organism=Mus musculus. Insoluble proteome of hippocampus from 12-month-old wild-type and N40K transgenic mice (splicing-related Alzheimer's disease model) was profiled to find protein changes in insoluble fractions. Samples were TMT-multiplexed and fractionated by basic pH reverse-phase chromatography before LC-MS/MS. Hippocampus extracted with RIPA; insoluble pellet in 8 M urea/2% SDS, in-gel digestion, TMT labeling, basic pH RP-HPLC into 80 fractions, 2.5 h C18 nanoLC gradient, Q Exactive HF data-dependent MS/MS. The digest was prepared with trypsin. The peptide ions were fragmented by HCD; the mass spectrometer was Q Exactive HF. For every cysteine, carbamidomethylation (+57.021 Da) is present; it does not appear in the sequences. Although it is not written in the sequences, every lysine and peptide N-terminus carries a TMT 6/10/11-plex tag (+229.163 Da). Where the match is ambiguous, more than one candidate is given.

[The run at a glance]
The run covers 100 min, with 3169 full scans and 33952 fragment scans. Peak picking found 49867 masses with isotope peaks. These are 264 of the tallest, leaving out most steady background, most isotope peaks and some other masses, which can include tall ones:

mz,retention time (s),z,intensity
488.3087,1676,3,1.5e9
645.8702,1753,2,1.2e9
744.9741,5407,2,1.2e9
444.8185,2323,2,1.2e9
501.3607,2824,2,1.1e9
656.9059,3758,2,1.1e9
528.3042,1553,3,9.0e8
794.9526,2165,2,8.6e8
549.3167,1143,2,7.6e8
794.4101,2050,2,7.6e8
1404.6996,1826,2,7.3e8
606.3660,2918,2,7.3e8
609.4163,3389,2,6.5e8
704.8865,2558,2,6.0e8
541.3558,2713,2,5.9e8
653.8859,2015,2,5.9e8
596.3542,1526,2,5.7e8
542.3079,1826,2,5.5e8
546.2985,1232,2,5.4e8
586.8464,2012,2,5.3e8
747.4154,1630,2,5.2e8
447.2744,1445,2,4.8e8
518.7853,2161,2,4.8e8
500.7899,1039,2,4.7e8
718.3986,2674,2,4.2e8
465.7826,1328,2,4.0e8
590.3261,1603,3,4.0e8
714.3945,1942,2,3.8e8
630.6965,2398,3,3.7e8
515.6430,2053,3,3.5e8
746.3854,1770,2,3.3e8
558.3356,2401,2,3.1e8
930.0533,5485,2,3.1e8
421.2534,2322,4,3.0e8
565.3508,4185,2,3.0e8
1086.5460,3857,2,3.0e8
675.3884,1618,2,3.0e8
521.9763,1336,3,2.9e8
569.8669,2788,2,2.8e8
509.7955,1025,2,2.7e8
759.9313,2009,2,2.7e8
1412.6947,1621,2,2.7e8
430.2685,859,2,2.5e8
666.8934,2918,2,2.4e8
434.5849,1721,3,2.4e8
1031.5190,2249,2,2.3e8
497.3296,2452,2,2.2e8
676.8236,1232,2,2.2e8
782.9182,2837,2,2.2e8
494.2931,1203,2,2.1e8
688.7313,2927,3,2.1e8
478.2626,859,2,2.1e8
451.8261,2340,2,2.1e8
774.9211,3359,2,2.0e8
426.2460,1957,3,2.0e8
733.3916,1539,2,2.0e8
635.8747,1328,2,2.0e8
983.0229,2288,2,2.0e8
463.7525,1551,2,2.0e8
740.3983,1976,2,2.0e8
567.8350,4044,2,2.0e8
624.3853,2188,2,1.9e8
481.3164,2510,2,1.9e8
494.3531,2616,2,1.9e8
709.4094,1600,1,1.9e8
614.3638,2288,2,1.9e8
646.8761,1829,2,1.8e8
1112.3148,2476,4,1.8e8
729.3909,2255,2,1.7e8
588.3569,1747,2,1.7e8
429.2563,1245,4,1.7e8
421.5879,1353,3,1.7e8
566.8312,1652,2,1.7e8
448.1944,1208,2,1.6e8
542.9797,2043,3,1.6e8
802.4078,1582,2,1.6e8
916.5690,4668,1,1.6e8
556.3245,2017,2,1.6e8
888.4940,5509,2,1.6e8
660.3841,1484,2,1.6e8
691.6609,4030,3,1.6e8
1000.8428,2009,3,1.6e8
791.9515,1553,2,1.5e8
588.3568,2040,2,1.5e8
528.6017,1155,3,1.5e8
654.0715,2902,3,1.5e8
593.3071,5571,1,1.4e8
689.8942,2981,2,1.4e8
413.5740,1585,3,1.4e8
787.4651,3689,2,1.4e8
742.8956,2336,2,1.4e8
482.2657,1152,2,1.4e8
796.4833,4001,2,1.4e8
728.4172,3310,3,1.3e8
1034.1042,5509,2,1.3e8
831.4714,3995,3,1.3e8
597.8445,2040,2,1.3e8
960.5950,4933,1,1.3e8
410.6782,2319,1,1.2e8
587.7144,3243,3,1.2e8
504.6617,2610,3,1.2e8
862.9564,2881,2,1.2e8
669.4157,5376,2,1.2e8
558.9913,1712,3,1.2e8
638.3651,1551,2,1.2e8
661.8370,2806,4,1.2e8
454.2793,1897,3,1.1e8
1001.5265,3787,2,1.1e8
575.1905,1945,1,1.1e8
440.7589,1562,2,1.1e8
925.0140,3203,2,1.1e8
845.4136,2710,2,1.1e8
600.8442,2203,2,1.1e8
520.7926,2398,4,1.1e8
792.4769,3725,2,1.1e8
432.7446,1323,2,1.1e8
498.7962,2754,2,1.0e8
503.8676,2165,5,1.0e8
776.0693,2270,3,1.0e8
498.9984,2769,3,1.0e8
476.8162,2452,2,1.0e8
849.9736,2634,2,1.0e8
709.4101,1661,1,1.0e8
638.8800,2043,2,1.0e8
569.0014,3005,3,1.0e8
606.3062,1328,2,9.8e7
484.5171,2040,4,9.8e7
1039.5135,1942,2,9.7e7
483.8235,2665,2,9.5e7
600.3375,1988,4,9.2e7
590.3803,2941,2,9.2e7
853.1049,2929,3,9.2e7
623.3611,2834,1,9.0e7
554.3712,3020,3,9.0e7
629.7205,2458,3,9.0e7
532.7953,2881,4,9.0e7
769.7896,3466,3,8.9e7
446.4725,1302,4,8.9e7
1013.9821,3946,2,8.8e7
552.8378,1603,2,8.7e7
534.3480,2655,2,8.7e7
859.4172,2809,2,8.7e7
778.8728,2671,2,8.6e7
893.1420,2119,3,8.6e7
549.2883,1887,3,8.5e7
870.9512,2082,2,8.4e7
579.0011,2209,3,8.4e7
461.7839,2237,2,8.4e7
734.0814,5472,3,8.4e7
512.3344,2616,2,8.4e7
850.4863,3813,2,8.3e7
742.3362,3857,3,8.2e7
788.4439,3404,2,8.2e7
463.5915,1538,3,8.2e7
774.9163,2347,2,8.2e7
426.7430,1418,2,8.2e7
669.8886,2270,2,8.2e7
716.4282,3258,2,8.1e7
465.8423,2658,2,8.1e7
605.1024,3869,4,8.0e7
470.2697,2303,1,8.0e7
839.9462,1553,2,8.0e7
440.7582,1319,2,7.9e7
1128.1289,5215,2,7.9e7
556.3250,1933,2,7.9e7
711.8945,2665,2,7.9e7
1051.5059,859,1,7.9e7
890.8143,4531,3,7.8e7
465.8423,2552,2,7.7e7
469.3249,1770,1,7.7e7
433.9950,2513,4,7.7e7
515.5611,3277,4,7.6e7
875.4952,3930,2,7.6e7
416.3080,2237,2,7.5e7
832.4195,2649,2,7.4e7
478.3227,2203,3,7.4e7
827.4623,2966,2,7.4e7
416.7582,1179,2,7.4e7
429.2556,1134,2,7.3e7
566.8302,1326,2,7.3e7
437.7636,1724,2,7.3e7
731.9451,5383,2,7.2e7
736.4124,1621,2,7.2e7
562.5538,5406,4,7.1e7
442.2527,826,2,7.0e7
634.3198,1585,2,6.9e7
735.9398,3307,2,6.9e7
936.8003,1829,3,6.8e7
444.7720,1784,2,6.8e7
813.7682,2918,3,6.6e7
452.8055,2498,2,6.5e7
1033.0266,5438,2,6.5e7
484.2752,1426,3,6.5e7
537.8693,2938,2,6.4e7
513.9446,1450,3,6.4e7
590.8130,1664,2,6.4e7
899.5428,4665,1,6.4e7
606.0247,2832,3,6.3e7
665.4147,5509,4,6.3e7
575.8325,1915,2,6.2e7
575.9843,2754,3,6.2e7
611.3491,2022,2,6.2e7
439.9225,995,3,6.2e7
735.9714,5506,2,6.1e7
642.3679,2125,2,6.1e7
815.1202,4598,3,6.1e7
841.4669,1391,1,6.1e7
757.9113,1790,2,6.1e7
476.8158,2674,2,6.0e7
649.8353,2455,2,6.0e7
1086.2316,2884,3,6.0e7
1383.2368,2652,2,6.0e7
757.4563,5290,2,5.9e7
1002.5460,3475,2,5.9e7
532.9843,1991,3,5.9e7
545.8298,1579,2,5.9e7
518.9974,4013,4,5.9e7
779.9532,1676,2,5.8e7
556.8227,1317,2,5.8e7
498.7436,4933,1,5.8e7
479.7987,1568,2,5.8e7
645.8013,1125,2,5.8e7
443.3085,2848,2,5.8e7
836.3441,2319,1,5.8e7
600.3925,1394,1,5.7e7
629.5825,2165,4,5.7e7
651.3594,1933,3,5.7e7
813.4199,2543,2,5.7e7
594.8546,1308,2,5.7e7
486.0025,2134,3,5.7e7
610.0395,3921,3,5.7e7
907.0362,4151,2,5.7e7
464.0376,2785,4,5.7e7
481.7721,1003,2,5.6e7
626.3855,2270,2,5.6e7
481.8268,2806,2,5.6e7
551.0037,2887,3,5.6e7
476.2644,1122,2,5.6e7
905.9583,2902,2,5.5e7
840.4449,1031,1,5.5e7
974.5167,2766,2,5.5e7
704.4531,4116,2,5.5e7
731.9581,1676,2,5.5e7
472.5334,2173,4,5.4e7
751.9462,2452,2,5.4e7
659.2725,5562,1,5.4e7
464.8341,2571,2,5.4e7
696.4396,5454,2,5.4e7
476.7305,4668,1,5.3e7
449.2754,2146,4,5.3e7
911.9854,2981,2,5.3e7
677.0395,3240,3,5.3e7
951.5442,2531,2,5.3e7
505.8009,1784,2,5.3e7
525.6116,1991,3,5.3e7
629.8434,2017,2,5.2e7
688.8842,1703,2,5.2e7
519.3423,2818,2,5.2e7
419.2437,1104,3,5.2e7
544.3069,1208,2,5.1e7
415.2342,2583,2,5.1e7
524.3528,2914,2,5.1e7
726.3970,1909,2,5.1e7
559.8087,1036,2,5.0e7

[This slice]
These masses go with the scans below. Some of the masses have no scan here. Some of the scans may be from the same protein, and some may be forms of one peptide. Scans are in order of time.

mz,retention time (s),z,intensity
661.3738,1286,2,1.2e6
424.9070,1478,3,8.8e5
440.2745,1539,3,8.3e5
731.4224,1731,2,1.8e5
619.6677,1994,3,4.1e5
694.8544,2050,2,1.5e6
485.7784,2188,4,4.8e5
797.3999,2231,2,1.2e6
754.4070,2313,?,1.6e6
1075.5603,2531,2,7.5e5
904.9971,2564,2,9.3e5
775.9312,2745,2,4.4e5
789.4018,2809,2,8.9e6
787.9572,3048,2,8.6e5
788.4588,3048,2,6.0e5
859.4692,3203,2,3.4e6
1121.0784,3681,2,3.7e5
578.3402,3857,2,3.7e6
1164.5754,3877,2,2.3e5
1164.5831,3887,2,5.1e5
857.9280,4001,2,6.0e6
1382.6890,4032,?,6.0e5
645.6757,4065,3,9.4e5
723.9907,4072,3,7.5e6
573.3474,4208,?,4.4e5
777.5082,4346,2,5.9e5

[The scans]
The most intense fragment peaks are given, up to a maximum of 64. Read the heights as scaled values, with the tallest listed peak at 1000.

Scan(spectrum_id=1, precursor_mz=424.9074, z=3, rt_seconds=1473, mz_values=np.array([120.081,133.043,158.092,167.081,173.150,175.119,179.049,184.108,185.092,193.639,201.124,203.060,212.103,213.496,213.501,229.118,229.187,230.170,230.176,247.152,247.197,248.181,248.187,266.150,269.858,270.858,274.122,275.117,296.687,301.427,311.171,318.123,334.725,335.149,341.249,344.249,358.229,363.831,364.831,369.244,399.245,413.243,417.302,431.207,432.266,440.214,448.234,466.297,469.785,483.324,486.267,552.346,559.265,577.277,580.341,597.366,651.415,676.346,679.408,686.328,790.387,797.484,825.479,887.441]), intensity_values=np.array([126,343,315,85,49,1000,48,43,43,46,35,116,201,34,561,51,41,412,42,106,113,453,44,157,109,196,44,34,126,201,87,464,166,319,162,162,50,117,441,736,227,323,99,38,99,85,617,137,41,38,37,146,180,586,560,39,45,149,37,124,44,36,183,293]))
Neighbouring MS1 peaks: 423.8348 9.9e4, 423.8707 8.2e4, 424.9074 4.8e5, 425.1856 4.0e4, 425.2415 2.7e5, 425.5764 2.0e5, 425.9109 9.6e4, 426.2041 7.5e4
Candidate peptides:
#1 RPNVELCR, 0.99
Protein: Tektin-3 (Tekt3, Q6X6Z7) (or a close relative)
Assigned peaks:
- 175.119: y1
- 448.234: y3
- 577.277: y4
- 580.341: b3-17
- 318.123: y2-17
- 230.170: intact tag
- 133.043: imm C(cam)
- 413.243: b5(2+)
- 335.149: y2
- 158.092: y1-17
- 887.441: y7
- 212.103: int. PN
- 825.479: b5
- 559.265: y4-18
- 676.346: y5
- 466.297: b2-17
- 311.171: int. PNV
- 440.214: int. PNVE
- 229.118: int. VE
- 193.639: b1(2+)
- 274.122: int. LC
- 790.387: y6
- 184.108: int. PN-28
- 469.785: b6(2+)
- 597.366: b3
- 483.324: b2
- 431.207: y3-17
- 679.408: b4-17
- 797.484: a5
- 201.124: int. VE-28

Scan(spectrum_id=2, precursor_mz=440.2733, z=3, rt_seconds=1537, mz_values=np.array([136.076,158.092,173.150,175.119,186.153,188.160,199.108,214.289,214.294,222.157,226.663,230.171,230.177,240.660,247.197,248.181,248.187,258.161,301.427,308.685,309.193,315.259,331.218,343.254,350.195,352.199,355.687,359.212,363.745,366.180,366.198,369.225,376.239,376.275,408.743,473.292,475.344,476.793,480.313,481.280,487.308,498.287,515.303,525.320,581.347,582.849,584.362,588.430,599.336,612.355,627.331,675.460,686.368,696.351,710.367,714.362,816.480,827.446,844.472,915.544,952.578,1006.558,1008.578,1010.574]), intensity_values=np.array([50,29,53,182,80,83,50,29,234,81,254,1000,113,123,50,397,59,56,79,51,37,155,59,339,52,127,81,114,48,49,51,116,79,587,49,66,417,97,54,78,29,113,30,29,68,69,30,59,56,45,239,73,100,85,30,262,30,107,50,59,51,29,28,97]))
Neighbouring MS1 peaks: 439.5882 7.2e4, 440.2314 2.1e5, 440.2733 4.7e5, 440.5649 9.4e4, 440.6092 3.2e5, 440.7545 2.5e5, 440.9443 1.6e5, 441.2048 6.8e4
Candidate peptides:
#1 ERESLVK, 0.90
Protein: Centrosomal protein of 120 kDa (Cep120, Q7TSG1)
Assigned peaks:
- 230.171: intact tag
- 376.275: y1
- 475.344: y2
- 714.362: b4-17
- 627.331: b3-17
- 359.212: b1
- 498.287: b2-17
- 827.446: b5-17
- 675.460: y4
- 588.430: y3
- 331.218: a1
- 258.161: b2(2+)
- 366.198: b4(2+)
- 844.472: b5
- 816.480: a5

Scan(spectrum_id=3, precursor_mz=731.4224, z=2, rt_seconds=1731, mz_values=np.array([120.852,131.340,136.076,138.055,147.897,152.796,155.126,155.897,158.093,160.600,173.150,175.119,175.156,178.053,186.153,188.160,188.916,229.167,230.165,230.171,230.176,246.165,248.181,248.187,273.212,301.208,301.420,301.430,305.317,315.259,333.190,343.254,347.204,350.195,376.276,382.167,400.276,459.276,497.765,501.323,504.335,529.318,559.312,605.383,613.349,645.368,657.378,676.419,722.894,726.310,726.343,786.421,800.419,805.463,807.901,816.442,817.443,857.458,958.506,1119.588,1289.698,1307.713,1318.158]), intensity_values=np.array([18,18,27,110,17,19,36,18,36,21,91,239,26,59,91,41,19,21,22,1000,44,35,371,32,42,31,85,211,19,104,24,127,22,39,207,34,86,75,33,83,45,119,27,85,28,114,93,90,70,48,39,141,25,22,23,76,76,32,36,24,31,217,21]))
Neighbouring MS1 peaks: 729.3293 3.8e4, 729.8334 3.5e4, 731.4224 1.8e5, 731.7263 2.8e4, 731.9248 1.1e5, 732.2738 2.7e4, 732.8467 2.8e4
Candidate peptides:
#1 LGEQEATQK, 0.99
Protein: AHNAK nucleoprotein 2 (Ahnak2, A0A7N9VR94)
Assigned peaks:
- 230.171: intact tag
- 376.276: y1
- 786.421: b5
- 343.254: b1
- 529.318: b3
- 315.259: a1
- 657.378: b4
- 676.419: y4
- 400.276: b2
- 605.383: y3
- 501.323: a3
- 504.335: y2
- 958.506: b7
- 857.458: b6
- 1119.588: y8
- 805.463: y5

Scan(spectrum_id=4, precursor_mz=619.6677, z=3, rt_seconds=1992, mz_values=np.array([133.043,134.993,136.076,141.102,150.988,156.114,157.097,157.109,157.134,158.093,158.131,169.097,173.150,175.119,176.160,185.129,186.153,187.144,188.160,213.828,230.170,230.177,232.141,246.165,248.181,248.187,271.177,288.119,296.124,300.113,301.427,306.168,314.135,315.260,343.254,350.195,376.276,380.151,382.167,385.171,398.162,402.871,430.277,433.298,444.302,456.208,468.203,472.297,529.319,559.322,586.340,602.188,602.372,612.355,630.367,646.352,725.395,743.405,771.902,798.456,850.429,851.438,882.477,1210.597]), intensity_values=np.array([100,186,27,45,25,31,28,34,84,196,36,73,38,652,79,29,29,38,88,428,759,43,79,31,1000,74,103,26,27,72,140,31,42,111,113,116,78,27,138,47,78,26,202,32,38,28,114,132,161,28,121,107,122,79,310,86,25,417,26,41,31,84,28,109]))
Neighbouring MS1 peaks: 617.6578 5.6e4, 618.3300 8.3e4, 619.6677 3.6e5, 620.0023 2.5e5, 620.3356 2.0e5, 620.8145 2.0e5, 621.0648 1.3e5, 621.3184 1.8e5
Candidate peptides:
#1 LEGTPACRPSEAALR, 0.99
Protein: Isoform 12 of Potassium voltage-gated channel subfamily KQT member 2 (Kcnq2, Q9Z351-12) (or a close relative)
Assigned peaks:
- 230.170: intact tag
- 175.119: y1
- 743.405: y7
- 630.367: b4
- 430.277: y4
- 158.093: y1-17
- 529.319: b3
- 472.297: b2
- 602.372: a4
- 343.254: b1
- 315.260: a1
- 1210.597: y11-17
- 271.177: y2-17
- 133.043: imm C(cam)
- 646.352: y6
- 612.355: b4-18
- 385.171: int. EGTP
- 314.135: int. PSE
- 798.456: b6
- 444.302: a2
- 157.109: y1-18
- 456.208: int. PSEAA
- 559.322: y5
- 882.477: y8-17
- 296.124: int. PSE-18
- 288.119: int. EGT
- 725.395: y7-18

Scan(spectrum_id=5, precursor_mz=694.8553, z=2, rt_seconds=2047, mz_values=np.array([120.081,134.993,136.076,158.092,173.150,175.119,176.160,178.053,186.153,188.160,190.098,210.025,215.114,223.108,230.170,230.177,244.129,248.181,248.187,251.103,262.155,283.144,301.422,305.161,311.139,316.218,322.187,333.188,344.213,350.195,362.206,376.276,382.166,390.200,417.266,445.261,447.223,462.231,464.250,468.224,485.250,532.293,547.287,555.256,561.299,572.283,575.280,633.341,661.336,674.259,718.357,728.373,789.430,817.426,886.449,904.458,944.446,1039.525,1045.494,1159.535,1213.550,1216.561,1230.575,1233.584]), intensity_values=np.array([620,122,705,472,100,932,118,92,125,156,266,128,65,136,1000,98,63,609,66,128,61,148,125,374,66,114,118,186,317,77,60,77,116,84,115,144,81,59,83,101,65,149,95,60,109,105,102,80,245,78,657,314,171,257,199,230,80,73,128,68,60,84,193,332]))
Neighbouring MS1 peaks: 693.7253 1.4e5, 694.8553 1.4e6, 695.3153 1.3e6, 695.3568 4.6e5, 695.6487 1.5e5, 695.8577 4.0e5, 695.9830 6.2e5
Candidate peptides:
#1 NTSEGVSYFR, 0.99
Protein: Tektin-3 (Tekt3, Q6X6Z7)
Assigned peaks:
- 230.170: intact tag
- 175.119: y1
- 136.076: imm Y
- 718.357: b5
- 120.081: imm F
- 158.092: y1-17
- 305.161: y2-17
- 344.213: b1
- 728.373: y6
- 817.426: b6
- 661.336: b4
- 904.458: b7
- 886.449: b7-18
- 789.430: a6
- 532.293: b3
- 283.144: int. YF-28
- 445.261: b2
- 223.108: int. SY-28
- 251.103: int. SY
- 1045.494: y9
- 322.187: y2
- 417.266: a2
- 316.218: a1
- 572.283: y4
- 468.224: y3-17
- 944.446: y8
- 633.341: a4
- 311.139: int. YF
- 485.250: y3
- 244.129: int. GVS
- 555.256: y4-17

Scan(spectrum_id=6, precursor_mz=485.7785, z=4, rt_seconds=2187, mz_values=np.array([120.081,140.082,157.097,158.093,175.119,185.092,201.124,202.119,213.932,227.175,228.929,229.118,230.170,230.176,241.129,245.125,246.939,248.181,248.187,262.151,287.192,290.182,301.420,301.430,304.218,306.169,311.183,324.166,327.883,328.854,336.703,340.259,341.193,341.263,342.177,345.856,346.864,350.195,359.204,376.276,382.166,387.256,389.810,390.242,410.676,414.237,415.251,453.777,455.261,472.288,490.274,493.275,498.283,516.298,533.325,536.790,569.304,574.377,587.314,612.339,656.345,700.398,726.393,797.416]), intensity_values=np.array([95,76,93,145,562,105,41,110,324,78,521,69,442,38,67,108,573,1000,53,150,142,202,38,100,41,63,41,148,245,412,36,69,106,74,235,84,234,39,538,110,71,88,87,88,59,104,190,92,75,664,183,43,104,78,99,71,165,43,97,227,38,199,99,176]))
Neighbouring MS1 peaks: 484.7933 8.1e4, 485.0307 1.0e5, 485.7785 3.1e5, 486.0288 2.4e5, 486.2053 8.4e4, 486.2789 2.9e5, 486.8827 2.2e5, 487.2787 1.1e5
Candidate peptides:
#1 GQTRPSRLDLDLPSR, 0.99
Protein: Adenomatous polyposis coli protein 2 (Apc2, D3YTR0)
Assigned peaks:
- 472.288: y4
- 175.119: y1
- 359.204: y3
- 230.170: intact tag
- 342.177: y3-17
- 612.339: b9-17(2+)
- 700.398: y6
- 415.251: b2
- 490.274: b11(3+)
- 797.416: y7-18
- 569.304: y5-18
- 262.151: y2
- 158.093: y1-17
- 287.192: b1
- 245.125: y2-17
- 341.193: y3-18
- 185.092: int. PS
- 414.237: b9(3+)
- 498.283: b3-18
- 726.393: b11-17(2+)
- 587.314: y5
- 157.097: int. PS-28
- 387.256: a2
- 516.298: b3
- 455.261: y4-17
- 229.118: int. LD
- 201.124: int. LD-28
- 336.703: b4(2+)

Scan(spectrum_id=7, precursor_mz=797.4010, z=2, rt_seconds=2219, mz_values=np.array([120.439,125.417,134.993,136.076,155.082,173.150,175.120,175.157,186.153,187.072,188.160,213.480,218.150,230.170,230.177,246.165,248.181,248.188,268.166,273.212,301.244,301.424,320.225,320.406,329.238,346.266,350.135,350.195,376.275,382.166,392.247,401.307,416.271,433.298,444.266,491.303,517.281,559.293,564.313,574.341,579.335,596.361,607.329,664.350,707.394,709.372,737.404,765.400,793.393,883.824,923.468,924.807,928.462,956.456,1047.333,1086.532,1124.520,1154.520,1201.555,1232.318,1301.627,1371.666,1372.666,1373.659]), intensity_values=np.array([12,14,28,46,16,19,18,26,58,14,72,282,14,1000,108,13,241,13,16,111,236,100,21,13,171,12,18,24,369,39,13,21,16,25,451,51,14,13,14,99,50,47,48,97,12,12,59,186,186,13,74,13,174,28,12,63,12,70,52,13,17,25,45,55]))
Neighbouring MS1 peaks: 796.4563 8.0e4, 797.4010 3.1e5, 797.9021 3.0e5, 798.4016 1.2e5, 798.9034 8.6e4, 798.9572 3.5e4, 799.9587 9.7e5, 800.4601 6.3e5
Candidate peptides:
#1 VDYGEYM[Oxidation]DK, 0.99
Protein: Single-stranded DNA-binding protein, mitochondrial (Ssbp1, Q9CYR0)
Assigned peaks:
- 230.170: intact tag
- 444.266: b2
- 376.275: y1
- 301.244: a1
- 765.400: a5
- 793.393: b5
- 928.462: a6
- 329.238: b1
- 574.341: y3-64
- 664.350: b4
- 923.468: y6-64
- 1154.520: b8-64
- 1086.532: y7-64
- 737.404: y4-64
- 1201.555: y8-64
- 491.303: y2
- 579.335: a3
- 607.329: b3
- 136.076: imm Y
- 956.456: b6
- 350.135: int. YGE
- 416.271: a2

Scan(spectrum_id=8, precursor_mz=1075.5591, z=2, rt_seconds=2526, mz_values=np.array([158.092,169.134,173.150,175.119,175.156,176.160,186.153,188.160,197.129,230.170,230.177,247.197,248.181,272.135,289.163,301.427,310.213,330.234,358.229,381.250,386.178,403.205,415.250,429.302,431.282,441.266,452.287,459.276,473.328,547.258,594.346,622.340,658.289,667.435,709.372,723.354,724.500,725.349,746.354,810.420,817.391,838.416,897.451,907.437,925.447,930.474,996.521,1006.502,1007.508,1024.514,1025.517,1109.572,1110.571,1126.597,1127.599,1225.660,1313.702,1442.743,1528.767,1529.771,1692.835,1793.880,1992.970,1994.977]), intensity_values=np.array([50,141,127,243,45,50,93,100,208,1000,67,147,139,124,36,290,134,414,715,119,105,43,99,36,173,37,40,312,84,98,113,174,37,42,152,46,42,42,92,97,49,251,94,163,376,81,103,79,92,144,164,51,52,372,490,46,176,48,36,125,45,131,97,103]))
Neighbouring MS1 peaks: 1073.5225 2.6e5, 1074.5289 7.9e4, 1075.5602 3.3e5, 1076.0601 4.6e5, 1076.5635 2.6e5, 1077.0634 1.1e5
Candidate peptides:
#1 QTYSESVPVIAAQGSNNR, 0.99
Protein: Centrosomal protein of 120 kDa (Cep120, Q7TSG1)
Assigned peaks:
- 230.170: intact tag
- 358.229: b1
- 1127.599: y11 isotope
- 330.234: a1
- 925.447: b6
- 1126.597: y11
- 459.276: b2
- 838.416: b5
- 175.119: y1
- 197.129: int. VP
- 622.340: b3
- 431.282: a2
- 1025.517: b7 isotope
- 907.437: b6-18
- 709.372: b4
- 1024.514: b7
- 169.134: int. VP-28
- 310.213: int. PVI
- 272.135: y2-17
- 381.250: int. PVIA
- 594.346: a3
- 386.178: y3-17
- 996.521: a7
- 547.258: y5
- 810.420: a5
- 897.451: a6
- 1007.508: b7-18 isotope
- 746.354: y7
- 930.474: y9
- 1006.502: b7-18
- 1110.571: y11-17 isotope
- 1109.572: y11-17
- 158.092: y1-17
- 817.391: y8
- 1225.660: y12
- 403.205: y3
- 452.287: int. PVIAA
- 658.289: y6-17
- 441.266: b2-18
- 1528.767: y15
- 289.163: y2

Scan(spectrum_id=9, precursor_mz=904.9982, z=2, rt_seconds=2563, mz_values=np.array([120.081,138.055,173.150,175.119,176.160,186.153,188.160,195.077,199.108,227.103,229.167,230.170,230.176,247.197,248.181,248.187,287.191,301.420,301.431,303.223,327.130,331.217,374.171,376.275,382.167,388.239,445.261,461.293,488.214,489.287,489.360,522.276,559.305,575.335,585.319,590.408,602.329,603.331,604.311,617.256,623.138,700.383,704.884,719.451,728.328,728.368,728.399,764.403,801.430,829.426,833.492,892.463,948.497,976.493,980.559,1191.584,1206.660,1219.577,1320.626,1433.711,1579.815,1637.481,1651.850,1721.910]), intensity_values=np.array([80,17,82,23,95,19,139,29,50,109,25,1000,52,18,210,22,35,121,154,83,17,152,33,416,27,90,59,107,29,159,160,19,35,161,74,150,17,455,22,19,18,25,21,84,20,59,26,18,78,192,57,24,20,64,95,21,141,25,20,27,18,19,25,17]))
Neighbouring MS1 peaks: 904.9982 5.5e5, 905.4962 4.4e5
Candidate peptides:
#1 TGTNPEFNETLK, 0.99
Protein: Synaptotagmin-like protein 5 (Sytl5, Q80T23)
Assigned peaks:
- 230.170: intact tag
- 603.331: b4
- 376.275: y1
- 829.426: b6
- 575.335: a4
- 489.360: y2
- 489.287: b3
- 331.217: b1
- 590.408: y3
- 1206.660: y8
- 227.103: int. PE
- 461.293: a3
- 980.559: y6
- 388.239: b2
- 719.451: y4
- 303.223: a1
- 120.081: imm F
- 801.430: a6
- 585.319: b4-18
- 976.493: b7
- 833.492: y5
- 199.108: int. PE-28
- 374.171: int. PEF
- 488.214: int. NPEF
- 1433.711: b11
- 700.383: b5
- 1219.577: b9
- 1191.584: a9
- 1320.626: b10
- 948.497: a7
- 617.256: int. PEFNE

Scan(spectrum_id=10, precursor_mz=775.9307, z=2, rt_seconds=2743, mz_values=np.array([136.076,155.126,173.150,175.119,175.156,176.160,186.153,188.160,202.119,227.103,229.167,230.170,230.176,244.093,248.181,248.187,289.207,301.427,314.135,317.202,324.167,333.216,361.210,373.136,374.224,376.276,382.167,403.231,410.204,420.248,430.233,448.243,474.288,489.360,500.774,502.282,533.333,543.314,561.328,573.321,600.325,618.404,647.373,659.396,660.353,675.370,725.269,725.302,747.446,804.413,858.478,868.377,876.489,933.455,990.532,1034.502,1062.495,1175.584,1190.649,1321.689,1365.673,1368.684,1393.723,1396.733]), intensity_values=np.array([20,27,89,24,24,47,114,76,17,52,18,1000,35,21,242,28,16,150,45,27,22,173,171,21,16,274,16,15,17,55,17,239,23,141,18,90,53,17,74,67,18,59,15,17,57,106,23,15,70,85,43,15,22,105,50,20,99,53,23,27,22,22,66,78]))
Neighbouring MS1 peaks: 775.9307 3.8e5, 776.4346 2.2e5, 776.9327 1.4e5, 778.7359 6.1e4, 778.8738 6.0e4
Candidate peptides:
#1 MSLNEEEIK, 0.99
Protein: Major intrinsically disordered Notch2-binding receptor 1 (Minar1, Q8K3V7)
Assigned peaks:
- 230.170: intact tag
- 376.276: y1
- 448.243: b2
- 333.216: a1
- 361.210: b1
- 489.360: y2
- 675.370: b4
- 933.455: b6
- 1062.495: b7
- 804.413: b5
- 561.328: b3
- 747.446: y4
- 618.404: y3
- 420.248: a2
- 533.333: a3
- 1175.584: b8
- 990.532: y6
- 858.478: y5-18
- 1190.649: y8
- 876.489: y5
- 373.136: int. NEE
- 244.093: int. NE
- 1034.502: a7
- 430.233: b2-18
- 543.314: b3-18
- 374.224: y4(2+)
- 647.373: a4

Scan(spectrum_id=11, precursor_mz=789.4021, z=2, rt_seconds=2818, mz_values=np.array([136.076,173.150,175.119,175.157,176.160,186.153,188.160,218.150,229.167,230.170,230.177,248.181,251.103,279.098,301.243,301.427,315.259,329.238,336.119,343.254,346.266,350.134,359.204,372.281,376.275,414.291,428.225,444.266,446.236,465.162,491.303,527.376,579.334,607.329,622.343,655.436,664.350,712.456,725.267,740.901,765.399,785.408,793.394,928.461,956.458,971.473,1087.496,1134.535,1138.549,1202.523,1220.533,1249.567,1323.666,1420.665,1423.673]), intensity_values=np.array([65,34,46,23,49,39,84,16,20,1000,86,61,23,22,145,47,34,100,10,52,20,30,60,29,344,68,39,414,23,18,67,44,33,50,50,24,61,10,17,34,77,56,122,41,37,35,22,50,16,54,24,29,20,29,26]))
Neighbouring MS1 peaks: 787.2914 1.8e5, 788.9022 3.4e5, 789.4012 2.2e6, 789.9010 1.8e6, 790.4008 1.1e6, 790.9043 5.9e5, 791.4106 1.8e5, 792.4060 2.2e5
Relative to scan 7, this peptide measures about 16.00 Da lighter. The peaks in common include scan 7's b1, b2, b3, b4, b5, b6, y1 and y2.
Candidate peptides:
#1 VDYGEYMDK, 0.99
Protein: Single-stranded DNA-binding protein, mitochondrial (Ssbp1, Q9CYR0)
Assigned peaks:
- 230.170: intact tag
- 444.266: b2
- 376.275: y1
- 301.243: a1
- 793.394: b5
- 329.238: b1
- 765.399: a5
- 491.303: y2
- 136.076: imm Y
- 664.350: b4
- 785.408: y4
- 1202.523: b8
- 1134.535: y7
- 622.343: y3
- 607.329: b3
- 928.461: a6
- 956.458: b6
- 971.473: y6
- 579.334: a3
- 350.134: int. YGE
- 1249.567: y8
- 251.103: int. DY-28
- 279.098: int. DY
- 1087.496: b7
- 465.162: int. DYGE
- 336.119: int. DYG

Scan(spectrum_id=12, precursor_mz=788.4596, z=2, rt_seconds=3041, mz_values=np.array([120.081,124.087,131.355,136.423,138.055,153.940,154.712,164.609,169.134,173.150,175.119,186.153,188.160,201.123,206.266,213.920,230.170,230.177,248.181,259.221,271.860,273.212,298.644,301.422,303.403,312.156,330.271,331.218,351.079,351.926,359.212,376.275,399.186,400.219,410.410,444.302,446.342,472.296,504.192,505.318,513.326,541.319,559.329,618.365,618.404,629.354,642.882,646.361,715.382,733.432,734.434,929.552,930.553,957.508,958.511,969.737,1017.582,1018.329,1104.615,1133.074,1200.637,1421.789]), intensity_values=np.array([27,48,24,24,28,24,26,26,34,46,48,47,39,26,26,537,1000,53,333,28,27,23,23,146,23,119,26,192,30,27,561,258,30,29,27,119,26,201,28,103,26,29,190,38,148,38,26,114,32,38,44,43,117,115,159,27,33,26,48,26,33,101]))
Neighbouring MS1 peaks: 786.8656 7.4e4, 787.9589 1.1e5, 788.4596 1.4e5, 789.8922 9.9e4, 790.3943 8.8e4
Candidate peptides:
#1 EISSPVDLEK isolated at M+1, 0.99
Protein: Major intrinsically disordered Notch2-binding receptor 1 (Minar1, Q8K3V7)
Assigned peaks:
- 230.170: intact tag
- 359.212: b1
- 376.275: y1
- 472.296: b2
- 331.218: a1
- 559.329: b3
- 958.511: b7 isotope
- 618.404: y3
- 444.302: a2
- 312.156: int. PVD
- 930.553: y6 isotope
- 957.508: b7
- 646.361: b4
- 505.318: y2
- 734.434: y4 isotope
- 929.552: y6
- 618.365: a4
- 733.432: y4
- 399.186: int. SPVD
- 541.319: b3-18

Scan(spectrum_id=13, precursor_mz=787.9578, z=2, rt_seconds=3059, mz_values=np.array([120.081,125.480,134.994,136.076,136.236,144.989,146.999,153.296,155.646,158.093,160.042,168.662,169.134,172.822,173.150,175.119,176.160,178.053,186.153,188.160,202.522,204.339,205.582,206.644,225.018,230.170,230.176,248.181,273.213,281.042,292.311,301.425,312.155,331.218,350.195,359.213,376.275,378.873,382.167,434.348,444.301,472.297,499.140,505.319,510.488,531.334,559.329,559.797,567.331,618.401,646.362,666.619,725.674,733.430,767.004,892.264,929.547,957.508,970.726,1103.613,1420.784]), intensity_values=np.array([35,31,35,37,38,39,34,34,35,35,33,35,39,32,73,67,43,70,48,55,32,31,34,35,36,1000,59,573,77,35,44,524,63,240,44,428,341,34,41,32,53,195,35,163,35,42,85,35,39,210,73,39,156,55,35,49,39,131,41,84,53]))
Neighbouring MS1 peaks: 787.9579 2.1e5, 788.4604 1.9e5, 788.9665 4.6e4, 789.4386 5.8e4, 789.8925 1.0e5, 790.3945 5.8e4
Candidate peptides:
#1 EISSPVDLEK, 0.99
Protein: Major intrinsically disordered Notch2-binding receptor 1 (Minar1, Q8K3V7)
Assigned peaks:
- 230.170: intact tag
- 359.213: b1
- 376.275: y1
- 331.218: a1
- 618.401: y3
- 472.297: b2
- 505.319: y2
- 957.508: b7
- 559.329: b3
- 1103.613: y8
- 646.362: b4
- 312.155: int. PVD
- 733.430: y4
- 444.301: a2
- 531.334: a3
- 929.547: y6

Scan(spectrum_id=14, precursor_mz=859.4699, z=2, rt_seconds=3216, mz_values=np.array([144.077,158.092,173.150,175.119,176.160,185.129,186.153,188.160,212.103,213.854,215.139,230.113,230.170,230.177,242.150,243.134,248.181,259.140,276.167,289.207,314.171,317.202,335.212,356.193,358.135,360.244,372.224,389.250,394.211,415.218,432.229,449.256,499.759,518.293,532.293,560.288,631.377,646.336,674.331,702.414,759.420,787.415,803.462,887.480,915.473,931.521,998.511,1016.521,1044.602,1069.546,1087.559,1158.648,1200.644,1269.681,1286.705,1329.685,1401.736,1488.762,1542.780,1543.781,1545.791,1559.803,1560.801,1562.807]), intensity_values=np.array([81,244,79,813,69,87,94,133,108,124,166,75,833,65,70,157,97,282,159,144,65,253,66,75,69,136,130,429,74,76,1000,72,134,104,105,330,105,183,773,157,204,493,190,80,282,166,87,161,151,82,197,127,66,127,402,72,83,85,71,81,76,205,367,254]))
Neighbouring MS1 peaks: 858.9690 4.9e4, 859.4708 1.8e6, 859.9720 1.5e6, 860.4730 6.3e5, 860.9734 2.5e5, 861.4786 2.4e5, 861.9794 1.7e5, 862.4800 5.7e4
Candidate peptides:
#1 SDQNLQTALELTR, 0.99
Protein: Importin-7 (Ipo7, Q9EPL8)
Assigned peaks:
- 432.229: b2
- 230.170: intact tag
- 175.119: y1
- 674.331: b4
- 787.415: b5
- 389.250: y3
- 1286.705: y11
- 560.288: b3
- 259.140: y2-17
- 915.473: b6
- 317.202: b1
- 158.092: y1-17
- 759.420: a5
- 1087.559: b8
- 803.462: y7
- 646.336: a4
- 215.139: int. LT
- 931.521: y8
- 1016.521: b7
- 276.167: y2
- 243.134: int. LE
- 702.414: y6
- 1044.602: y9
- 289.207: a1
- 372.224: y3-17
- 1158.648: y10
- 1269.681: y11-17
- 212.103: int. QT-18
- 631.377: y5
- 532.293: a3
- 518.293: y4
- 998.511: b7-18
- 185.129: int. AL
- 1401.736: y12
- 1069.546: b8-18
- 887.480: a6
- 415.218: int. TALE
- 230.113: int. QT
- 356.193: int. QNL
- 1329.685: b10
- 242.150: int. LQ
- 358.135: int. DQN
- 1200.644: b9
- 314.171: int. ALE

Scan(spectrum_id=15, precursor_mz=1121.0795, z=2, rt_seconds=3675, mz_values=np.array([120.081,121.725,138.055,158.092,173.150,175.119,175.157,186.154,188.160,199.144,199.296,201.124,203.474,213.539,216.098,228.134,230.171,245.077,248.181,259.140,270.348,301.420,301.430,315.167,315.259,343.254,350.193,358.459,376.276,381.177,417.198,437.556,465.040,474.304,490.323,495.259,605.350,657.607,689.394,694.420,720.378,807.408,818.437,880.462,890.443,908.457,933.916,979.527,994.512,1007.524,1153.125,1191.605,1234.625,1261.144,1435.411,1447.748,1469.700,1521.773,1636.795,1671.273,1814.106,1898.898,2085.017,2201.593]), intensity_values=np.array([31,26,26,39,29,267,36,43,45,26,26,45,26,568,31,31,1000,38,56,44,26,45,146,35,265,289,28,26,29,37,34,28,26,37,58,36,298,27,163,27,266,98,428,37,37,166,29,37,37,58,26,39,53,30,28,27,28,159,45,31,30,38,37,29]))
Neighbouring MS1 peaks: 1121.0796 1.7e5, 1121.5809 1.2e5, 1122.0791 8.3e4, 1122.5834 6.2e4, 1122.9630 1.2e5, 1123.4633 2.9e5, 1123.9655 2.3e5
Candidate peptides:
#1 LFDDSTVTTVDESQVVTR, 0.99
Protein: Ubiquitin carboxyl-terminal hydrolase 19 (Usp19, Q3UJD6)
Assigned peaks:
- 230.171: intact tag
- 818.437: y7
- 605.350: b3
- 343.254: b1
- 175.119: y1
- 720.378: b4
- 315.259: a1
- 908.457: b6
- 689.394: y6
- 1521.773: y14
- 807.408: b5
- 1007.524: b7
- 490.323: b2
- 1234.625: y11
- 1636.795: y15
- 201.124: int. TV
- 259.140: y2-17
- 1191.605: b9-18
- 158.092: y1-17
- 245.077: int. DE
- 1898.898: y17
- 979.527: a7
- 890.443: b6-18
- 880.462: a6
- 474.304: y4
- 315.167: int. SQV
- 417.198: int. TTVD
- 216.098: int. SQ
- 120.081: imm F
- 228.134: int. QV
- 199.144: int. VV

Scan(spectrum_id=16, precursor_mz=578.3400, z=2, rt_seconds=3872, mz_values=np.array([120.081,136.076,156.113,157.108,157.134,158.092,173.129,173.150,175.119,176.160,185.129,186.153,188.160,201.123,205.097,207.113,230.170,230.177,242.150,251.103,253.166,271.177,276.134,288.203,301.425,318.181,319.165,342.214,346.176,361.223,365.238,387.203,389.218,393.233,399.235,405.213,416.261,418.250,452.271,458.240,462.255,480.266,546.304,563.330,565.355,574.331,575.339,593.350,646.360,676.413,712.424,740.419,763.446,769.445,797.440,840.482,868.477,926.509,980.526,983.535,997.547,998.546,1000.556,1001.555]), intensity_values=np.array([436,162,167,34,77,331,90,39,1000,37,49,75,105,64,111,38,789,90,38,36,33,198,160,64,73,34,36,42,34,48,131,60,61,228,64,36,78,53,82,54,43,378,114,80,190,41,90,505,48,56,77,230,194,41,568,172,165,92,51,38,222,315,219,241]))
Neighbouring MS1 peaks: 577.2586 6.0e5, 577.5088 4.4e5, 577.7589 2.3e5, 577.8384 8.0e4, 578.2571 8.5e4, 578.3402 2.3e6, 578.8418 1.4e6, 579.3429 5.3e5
Candidate peptides:
#1 YSLFGALR, 0.99
Protein: NADH-ubiquinone oxidoreductase chain 1 (Mtnd1, P03888)
Assigned peaks:
- 175.119: y1
- 230.170: intact tag
- 797.440: b5
- 593.350: b3
- 120.081: imm F
- 480.266: b2
- 158.092: y1-17
- 740.419: b4
- 393.233: b1
- 271.177: y2-17
- 763.446: y7
- 565.355: a3
- 840.482: a6
- 868.477: b6
- 136.076: imm Y
- 276.134: int. FGA
- 365.238: a1
- 546.304: y5-17
- 205.097: int. FG
- 575.339: b3-18
- 173.129: int. SL-28
- 452.271: a2
- 563.330: y5
- 416.261: y4
- 712.424: a4
- 157.134: int. AL-28
- 399.235: y4-17
- 201.123: int. SL
- 288.203: y2
- 389.218: int. LFGA
- 676.413: y6
- 185.129: int. AL
- 462.255: b2-18
- 342.214: y3-17
- 769.445: a5
- 242.150: int. GAL
- 405.213: int. SLFG
- 157.108: y1-18
- 318.181: int. LFG

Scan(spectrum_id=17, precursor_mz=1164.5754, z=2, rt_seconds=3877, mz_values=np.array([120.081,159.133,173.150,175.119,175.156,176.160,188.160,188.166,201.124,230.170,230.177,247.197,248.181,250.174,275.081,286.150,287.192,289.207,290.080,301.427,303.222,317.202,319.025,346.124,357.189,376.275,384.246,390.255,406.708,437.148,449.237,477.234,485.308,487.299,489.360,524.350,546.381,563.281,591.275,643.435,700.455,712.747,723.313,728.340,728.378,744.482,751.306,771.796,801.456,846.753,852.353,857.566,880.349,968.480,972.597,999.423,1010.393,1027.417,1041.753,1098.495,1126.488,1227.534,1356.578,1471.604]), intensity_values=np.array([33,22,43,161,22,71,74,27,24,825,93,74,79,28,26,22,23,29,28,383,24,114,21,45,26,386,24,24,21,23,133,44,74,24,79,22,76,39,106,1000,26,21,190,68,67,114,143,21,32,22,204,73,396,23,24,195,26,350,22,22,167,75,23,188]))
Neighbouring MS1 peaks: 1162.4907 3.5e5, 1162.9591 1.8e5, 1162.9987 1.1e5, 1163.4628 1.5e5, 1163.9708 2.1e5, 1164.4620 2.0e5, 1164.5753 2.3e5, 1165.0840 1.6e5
Candidate peptides:
#1 SCNCEFVTEDLTPGLK, 0.90
Protein: Isoform 12 of Potassium voltage-gated channel subfamily KQT member 2 (Kcnq2, Q9Z351-12) (or a close relative)
Assigned peaks:
- 643.435: y4
- 230.170: intact tag
- 880.349: b5
- 376.275: y1
- 1027.417: b6
- 852.353: a5
- 999.423: a6
- 723.313: a4
- 1471.604: b10
- 1126.488: b7
- 751.306: b4
- 449.237: a2
- 744.482: y5
- 317.202: b1
- 591.275: b3
- 489.360: y2
- 546.381: y3
- 1227.534: b8
- 857.566: y6
- 346.124: int. TED
- 477.234: b2
- 563.281: a3
- 120.081: imm F
- 289.207: a1
- 290.080: int. CE
- 1010.393: b6-17
- 275.081: int. CN
- 972.597: y7
- 201.124: int. VT
- 437.148: int. CEF
- 1356.578: b9
- 1098.495: a7

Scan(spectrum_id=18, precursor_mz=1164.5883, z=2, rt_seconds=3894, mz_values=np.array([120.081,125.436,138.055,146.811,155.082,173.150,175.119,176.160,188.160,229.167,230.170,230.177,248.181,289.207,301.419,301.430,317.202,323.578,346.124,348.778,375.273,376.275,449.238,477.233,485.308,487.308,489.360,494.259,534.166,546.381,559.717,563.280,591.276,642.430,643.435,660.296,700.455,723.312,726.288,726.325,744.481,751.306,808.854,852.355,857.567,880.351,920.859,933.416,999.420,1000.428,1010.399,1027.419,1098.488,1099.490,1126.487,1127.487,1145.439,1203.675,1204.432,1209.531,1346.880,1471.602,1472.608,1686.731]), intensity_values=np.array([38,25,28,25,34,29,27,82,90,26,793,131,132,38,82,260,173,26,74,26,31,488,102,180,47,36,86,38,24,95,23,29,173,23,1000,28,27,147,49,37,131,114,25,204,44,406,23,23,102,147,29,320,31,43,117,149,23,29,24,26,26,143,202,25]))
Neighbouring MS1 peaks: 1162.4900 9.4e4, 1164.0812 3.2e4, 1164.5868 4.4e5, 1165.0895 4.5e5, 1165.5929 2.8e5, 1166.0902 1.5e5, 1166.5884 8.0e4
Same precursor as scan 17 and at about the same time. The peaks in common include scan 17's b7, b10, y1, y2, y3, y4, y5 and y6.
Candidate peptides:
#1 SCNCEFVTEDLTPGLK, 0.99
Protein: Isoform 12 of Potassium voltage-gated channel subfamily KQT member 2 (Kcnq2, Q9Z351-12) (or a close relative)
Assigned peaks:
- 643.435: y4
- 230.170: intact tag
- 376.275: y1
- 880.351: b5
- 1027.419: b6
- 852.355: a5
- 1472.608: b10 isotope
- 477.233: b2
- 317.202: b1
- 591.276: b3
- 1127.487: b7 isotope
- 723.312: a4
- 1471.602: b10
- 744.481: y5
- 1126.487: b7
- 751.306: b4
- 999.420: a6
- 449.238: a2
- 546.381: y3
- 489.360: y2
- 346.124: int. TED
- 857.567: y6
- 289.207: a1
- 120.081: imm F
- 155.082: int. PG
- 1098.488: a7
- 563.280: a3
- 1010.399: b6-17
- 1209.531: b8-18

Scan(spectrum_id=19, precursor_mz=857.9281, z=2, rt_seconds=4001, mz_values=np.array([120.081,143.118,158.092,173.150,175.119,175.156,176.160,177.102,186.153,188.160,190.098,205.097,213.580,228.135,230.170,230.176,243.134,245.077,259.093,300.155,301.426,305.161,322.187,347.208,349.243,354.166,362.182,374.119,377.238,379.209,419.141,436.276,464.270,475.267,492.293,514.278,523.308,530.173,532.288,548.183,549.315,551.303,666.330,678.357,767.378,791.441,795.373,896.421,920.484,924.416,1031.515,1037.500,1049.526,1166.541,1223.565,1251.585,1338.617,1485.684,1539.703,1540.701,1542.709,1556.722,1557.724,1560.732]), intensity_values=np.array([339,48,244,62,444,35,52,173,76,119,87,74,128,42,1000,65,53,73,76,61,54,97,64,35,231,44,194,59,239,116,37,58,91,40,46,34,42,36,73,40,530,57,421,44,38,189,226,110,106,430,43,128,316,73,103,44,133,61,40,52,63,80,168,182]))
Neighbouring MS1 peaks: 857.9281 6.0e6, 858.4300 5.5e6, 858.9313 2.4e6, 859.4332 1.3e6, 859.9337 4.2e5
Candidate peptides:
#1 FSSDEELEGLGFR, 0.99
Protein: Neuropilin and tolloid-like protein 2 (Neto2, Q8BNJ6)
Assigned peaks:
- 230.170: intact tag
- 549.315: y5
- 175.119: y1
- 924.416: b6
- 666.330: b4
- 120.081: imm F
- 1049.526: y9
- 158.092: y1-17
- 377.238: b1
- 349.243: a1
- 795.373: b5
- 362.182: y3-17
- 791.441: y7
- 177.102: int. GF-28
- 1338.617: y12
- 1037.500: b7
- 379.209: y3
- 896.421: a6
- 920.484: y8
- 1223.565: b9
- 305.161: y2-17
- 464.270: b2
- 259.093: int. EE
- 205.097: int. GF
- 1166.541: b8
- 532.288: y5-17
- 245.077: int. DE
- 322.187: y2
- 300.155: int. LEG
- 374.119: int. DEE
- 436.276: a2
- 551.303: b3
- 243.134: int. EL
- 492.293: y4
- 1251.585: y11
- 678.357: y6
- 1031.515: y9-18
- 523.308: a3
- 228.135: int. GLG
- 475.267: y4-17
- 767.378: a5
- 419.141: int. SSDE

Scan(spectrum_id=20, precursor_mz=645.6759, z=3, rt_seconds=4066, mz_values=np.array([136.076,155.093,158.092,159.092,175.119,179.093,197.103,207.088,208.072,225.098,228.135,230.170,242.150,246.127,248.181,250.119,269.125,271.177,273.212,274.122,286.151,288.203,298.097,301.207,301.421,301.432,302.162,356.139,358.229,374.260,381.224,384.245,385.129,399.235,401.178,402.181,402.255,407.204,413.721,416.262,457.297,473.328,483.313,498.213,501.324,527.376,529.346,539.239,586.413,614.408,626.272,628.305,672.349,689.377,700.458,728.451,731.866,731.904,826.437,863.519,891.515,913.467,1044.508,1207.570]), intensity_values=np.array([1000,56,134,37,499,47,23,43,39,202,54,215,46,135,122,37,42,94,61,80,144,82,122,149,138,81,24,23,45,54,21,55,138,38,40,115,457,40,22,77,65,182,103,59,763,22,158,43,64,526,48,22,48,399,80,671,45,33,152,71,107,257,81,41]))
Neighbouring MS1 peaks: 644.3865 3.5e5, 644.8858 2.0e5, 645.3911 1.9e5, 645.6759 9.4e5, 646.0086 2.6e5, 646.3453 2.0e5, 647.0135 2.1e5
Candidate peptides:
#1 ATVLNYMSHCIQIR, 0.99
Protein: Pregnancy zone protein (Pzp, Q61838)
Assigned peaks:
- 136.076: imm Y
- 501.324: b3
- 728.451: b5
- 614.408: b4
- 175.119: y1
- 402.255: b2
- 689.377: y5
- 913.467: y7
- 230.170: intact tag
- 225.098: int. SH
- 473.328: a3
- 529.346: y4
- 826.437: y6
- 301.207: b1
- 385.129: int. SHC
- 246.127: int. CI-28
- 158.092: y1-17
- 298.097: int. HC
- 402.181: int. CIQ
- 891.515: b6
- 483.313: b3-18
- 271.177: y2-17
- 288.203: y2
- 1044.508: y8
- 274.122: int. CI
- 700.458: a5
- 416.262: y3
- 863.519: a6
- 586.413: a4
- 273.212: a1
- 498.213: int. SHCI
- 384.245: b2-18
- 228.135: int. LN
- 374.260: a2
- 672.349: y5-17
- 242.150: int. IQ
- 539.239: int. HCIQ
- 207.088: int. SH-18
- 1207.570: y9
- 399.235: y3-17
- 197.103: int. SH-28
- 356.139: int. MSH
- 413.721: y6(2+)

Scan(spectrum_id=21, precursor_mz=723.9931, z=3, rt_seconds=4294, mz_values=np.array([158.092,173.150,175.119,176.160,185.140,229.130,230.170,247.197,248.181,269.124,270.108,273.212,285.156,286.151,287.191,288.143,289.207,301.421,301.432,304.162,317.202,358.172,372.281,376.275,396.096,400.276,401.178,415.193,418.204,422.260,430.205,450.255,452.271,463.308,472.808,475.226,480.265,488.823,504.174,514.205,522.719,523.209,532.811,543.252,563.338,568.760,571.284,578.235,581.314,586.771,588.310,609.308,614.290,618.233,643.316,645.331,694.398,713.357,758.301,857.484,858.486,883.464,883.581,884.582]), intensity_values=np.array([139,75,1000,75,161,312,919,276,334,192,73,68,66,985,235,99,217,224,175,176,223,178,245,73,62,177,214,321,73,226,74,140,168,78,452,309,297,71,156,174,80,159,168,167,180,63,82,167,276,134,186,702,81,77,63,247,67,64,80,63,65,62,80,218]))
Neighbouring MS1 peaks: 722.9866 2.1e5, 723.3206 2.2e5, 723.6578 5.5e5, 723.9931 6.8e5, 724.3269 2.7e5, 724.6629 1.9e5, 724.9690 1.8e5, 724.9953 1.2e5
Candidate peptides: no confident match

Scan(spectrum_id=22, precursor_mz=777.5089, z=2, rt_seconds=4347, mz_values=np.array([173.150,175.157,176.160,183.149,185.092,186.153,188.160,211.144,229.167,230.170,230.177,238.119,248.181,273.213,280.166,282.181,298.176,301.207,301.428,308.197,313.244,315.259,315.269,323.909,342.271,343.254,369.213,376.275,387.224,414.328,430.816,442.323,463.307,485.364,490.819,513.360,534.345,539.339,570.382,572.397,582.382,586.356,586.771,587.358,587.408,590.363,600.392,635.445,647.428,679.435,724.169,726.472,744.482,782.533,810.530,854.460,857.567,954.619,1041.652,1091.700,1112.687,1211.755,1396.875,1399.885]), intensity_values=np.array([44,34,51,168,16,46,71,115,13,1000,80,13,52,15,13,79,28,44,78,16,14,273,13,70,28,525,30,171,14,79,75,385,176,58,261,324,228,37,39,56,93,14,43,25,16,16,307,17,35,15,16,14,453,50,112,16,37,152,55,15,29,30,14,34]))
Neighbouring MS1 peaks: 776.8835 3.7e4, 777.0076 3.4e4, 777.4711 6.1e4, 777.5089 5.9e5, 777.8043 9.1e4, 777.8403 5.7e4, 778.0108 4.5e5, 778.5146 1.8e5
Candidate peptides:
#1 LVASPLPIASK, 0.99
Protein: Adenomatous polyposis coli protein 2 (Apc2, D3YTR0)
Assigned peaks:
- 230.170: intact tag
- 343.254: b1
- 744.482: y5
- 442.323: b2
- 513.360: b3
- 600.392: b4
- 315.259: a1
- 534.345: y3
- 463.307: y2
- 376.275: y1
- 183.149: int. PL-28
- 954.619: y7
- 211.144: int. PL
- 810.530: b6
- 582.382: b4-18
- 282.181: int. PIA
- 414.328: a2
- 485.364: a3
- 572.397: a4
- 1041.652: y8
- 782.533: a6
- 857.567: y6
- 647.428: y4
- 369.213: int. ASPL
- 1211.755: y10
- 1112.687: y9
- 298.176: int. SPL
- 185.092: int. SP
- 308.197: int. PLP
- 679.435: b5-18
- 1091.700: b9
- 726.472: y5-18
- 280.166: int. SPL-18

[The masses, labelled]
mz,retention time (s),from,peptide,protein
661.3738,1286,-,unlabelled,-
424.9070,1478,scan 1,RPNVELCR,Tekt3 (or a close relative)
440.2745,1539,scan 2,ERESLVK,Cep120
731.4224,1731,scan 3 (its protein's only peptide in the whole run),LGEQEATQK,Ahnak2 (rests on one peptide)
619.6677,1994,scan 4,LEGTPACRPSEAALR,Kcnq2 (or a close relative)
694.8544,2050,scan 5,NTSEGVSYFR,Tekt3
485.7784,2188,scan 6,GQTRPSRLDLDLPSR,Apc2
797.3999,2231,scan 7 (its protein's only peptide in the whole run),VDYGEYM[Oxidation]DK,Ssbp1 (rests on one peptide)
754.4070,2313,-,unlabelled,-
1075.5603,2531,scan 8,QTYSESVPVIAAQGSNNR,Cep120
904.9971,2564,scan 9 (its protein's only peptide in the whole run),TGTNPEFNETLK,Sytl5 (rests on one peptide)
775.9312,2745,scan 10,MSLNEEEIK,Minar1
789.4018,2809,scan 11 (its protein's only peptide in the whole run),VDYGEYMDK,Ssbp1 (rests on one peptide)
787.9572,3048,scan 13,EISSPVDLEK,Minar1
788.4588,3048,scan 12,EISSPVDLEK isolated at M+1,Minar1
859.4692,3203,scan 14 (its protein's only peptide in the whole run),SDQNLQTALELTR,Ipo7 (rests on one peptide)
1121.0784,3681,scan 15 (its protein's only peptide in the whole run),LFDDSTVTTVDESQVVTR,Usp19 (rests on one peptide)
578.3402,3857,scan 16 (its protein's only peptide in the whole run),YSLFGALR,Mtnd1 (rests on one peptide)
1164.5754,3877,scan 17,SCNCEFVTEDLTPGLK,Kcnq2 (or a close relative)
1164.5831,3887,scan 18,SCNCEFVTEDLTPGLK,Kcnq2 (or a close relative)
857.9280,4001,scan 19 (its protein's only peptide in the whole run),FSSDEELEGLGFR,Neto2 (rests on one peptide)
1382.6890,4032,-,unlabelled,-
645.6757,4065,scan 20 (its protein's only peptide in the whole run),ATVLNYMSHCIQIR,Pzp (rests on one peptide)
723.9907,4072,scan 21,unlabelled,-
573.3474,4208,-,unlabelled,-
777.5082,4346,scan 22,LVASPLPIASK,Apc2

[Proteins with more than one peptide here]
- Scans 1 and 5: 2 peptides of Tektin-3 (Tekt3, Q6X6Z7). These scans cover residues 276-285 and 406-413 of its 490 residues. 1 of the peptides could also come from a close relative.
- Scans 2 and 8: 2 peptides of Centrosomal protein of 120 kDa (Cep120, Q7TSG1). These scans cover residues 578-595 and 696-702 of its 988 residues.
- Scans 4, 17 and 18: 2 peptides of Isoform 12 of Potassium voltage-gated channel subfamily KQT member 2 (Kcnq2, Q9Z351-12). These scans cover residues 523-538 and 766-780 of its 870 residues. Each could also come from a close relative.
- Scans 6 and 22: 2 peptides of Adenomatous polyposis coli protein 2 (Apc2, D3YTR0). These scans cover residues 981-995 and 1063-1073 of its 2303 residues.
- Scans 10, 12 and 13: 2 peptides of Major intrinsically disordered Notch2-binding receptor 1 (Minar1, Q8K3V7). These scans cover residues 439-448 and 743-751 of its 917 residues.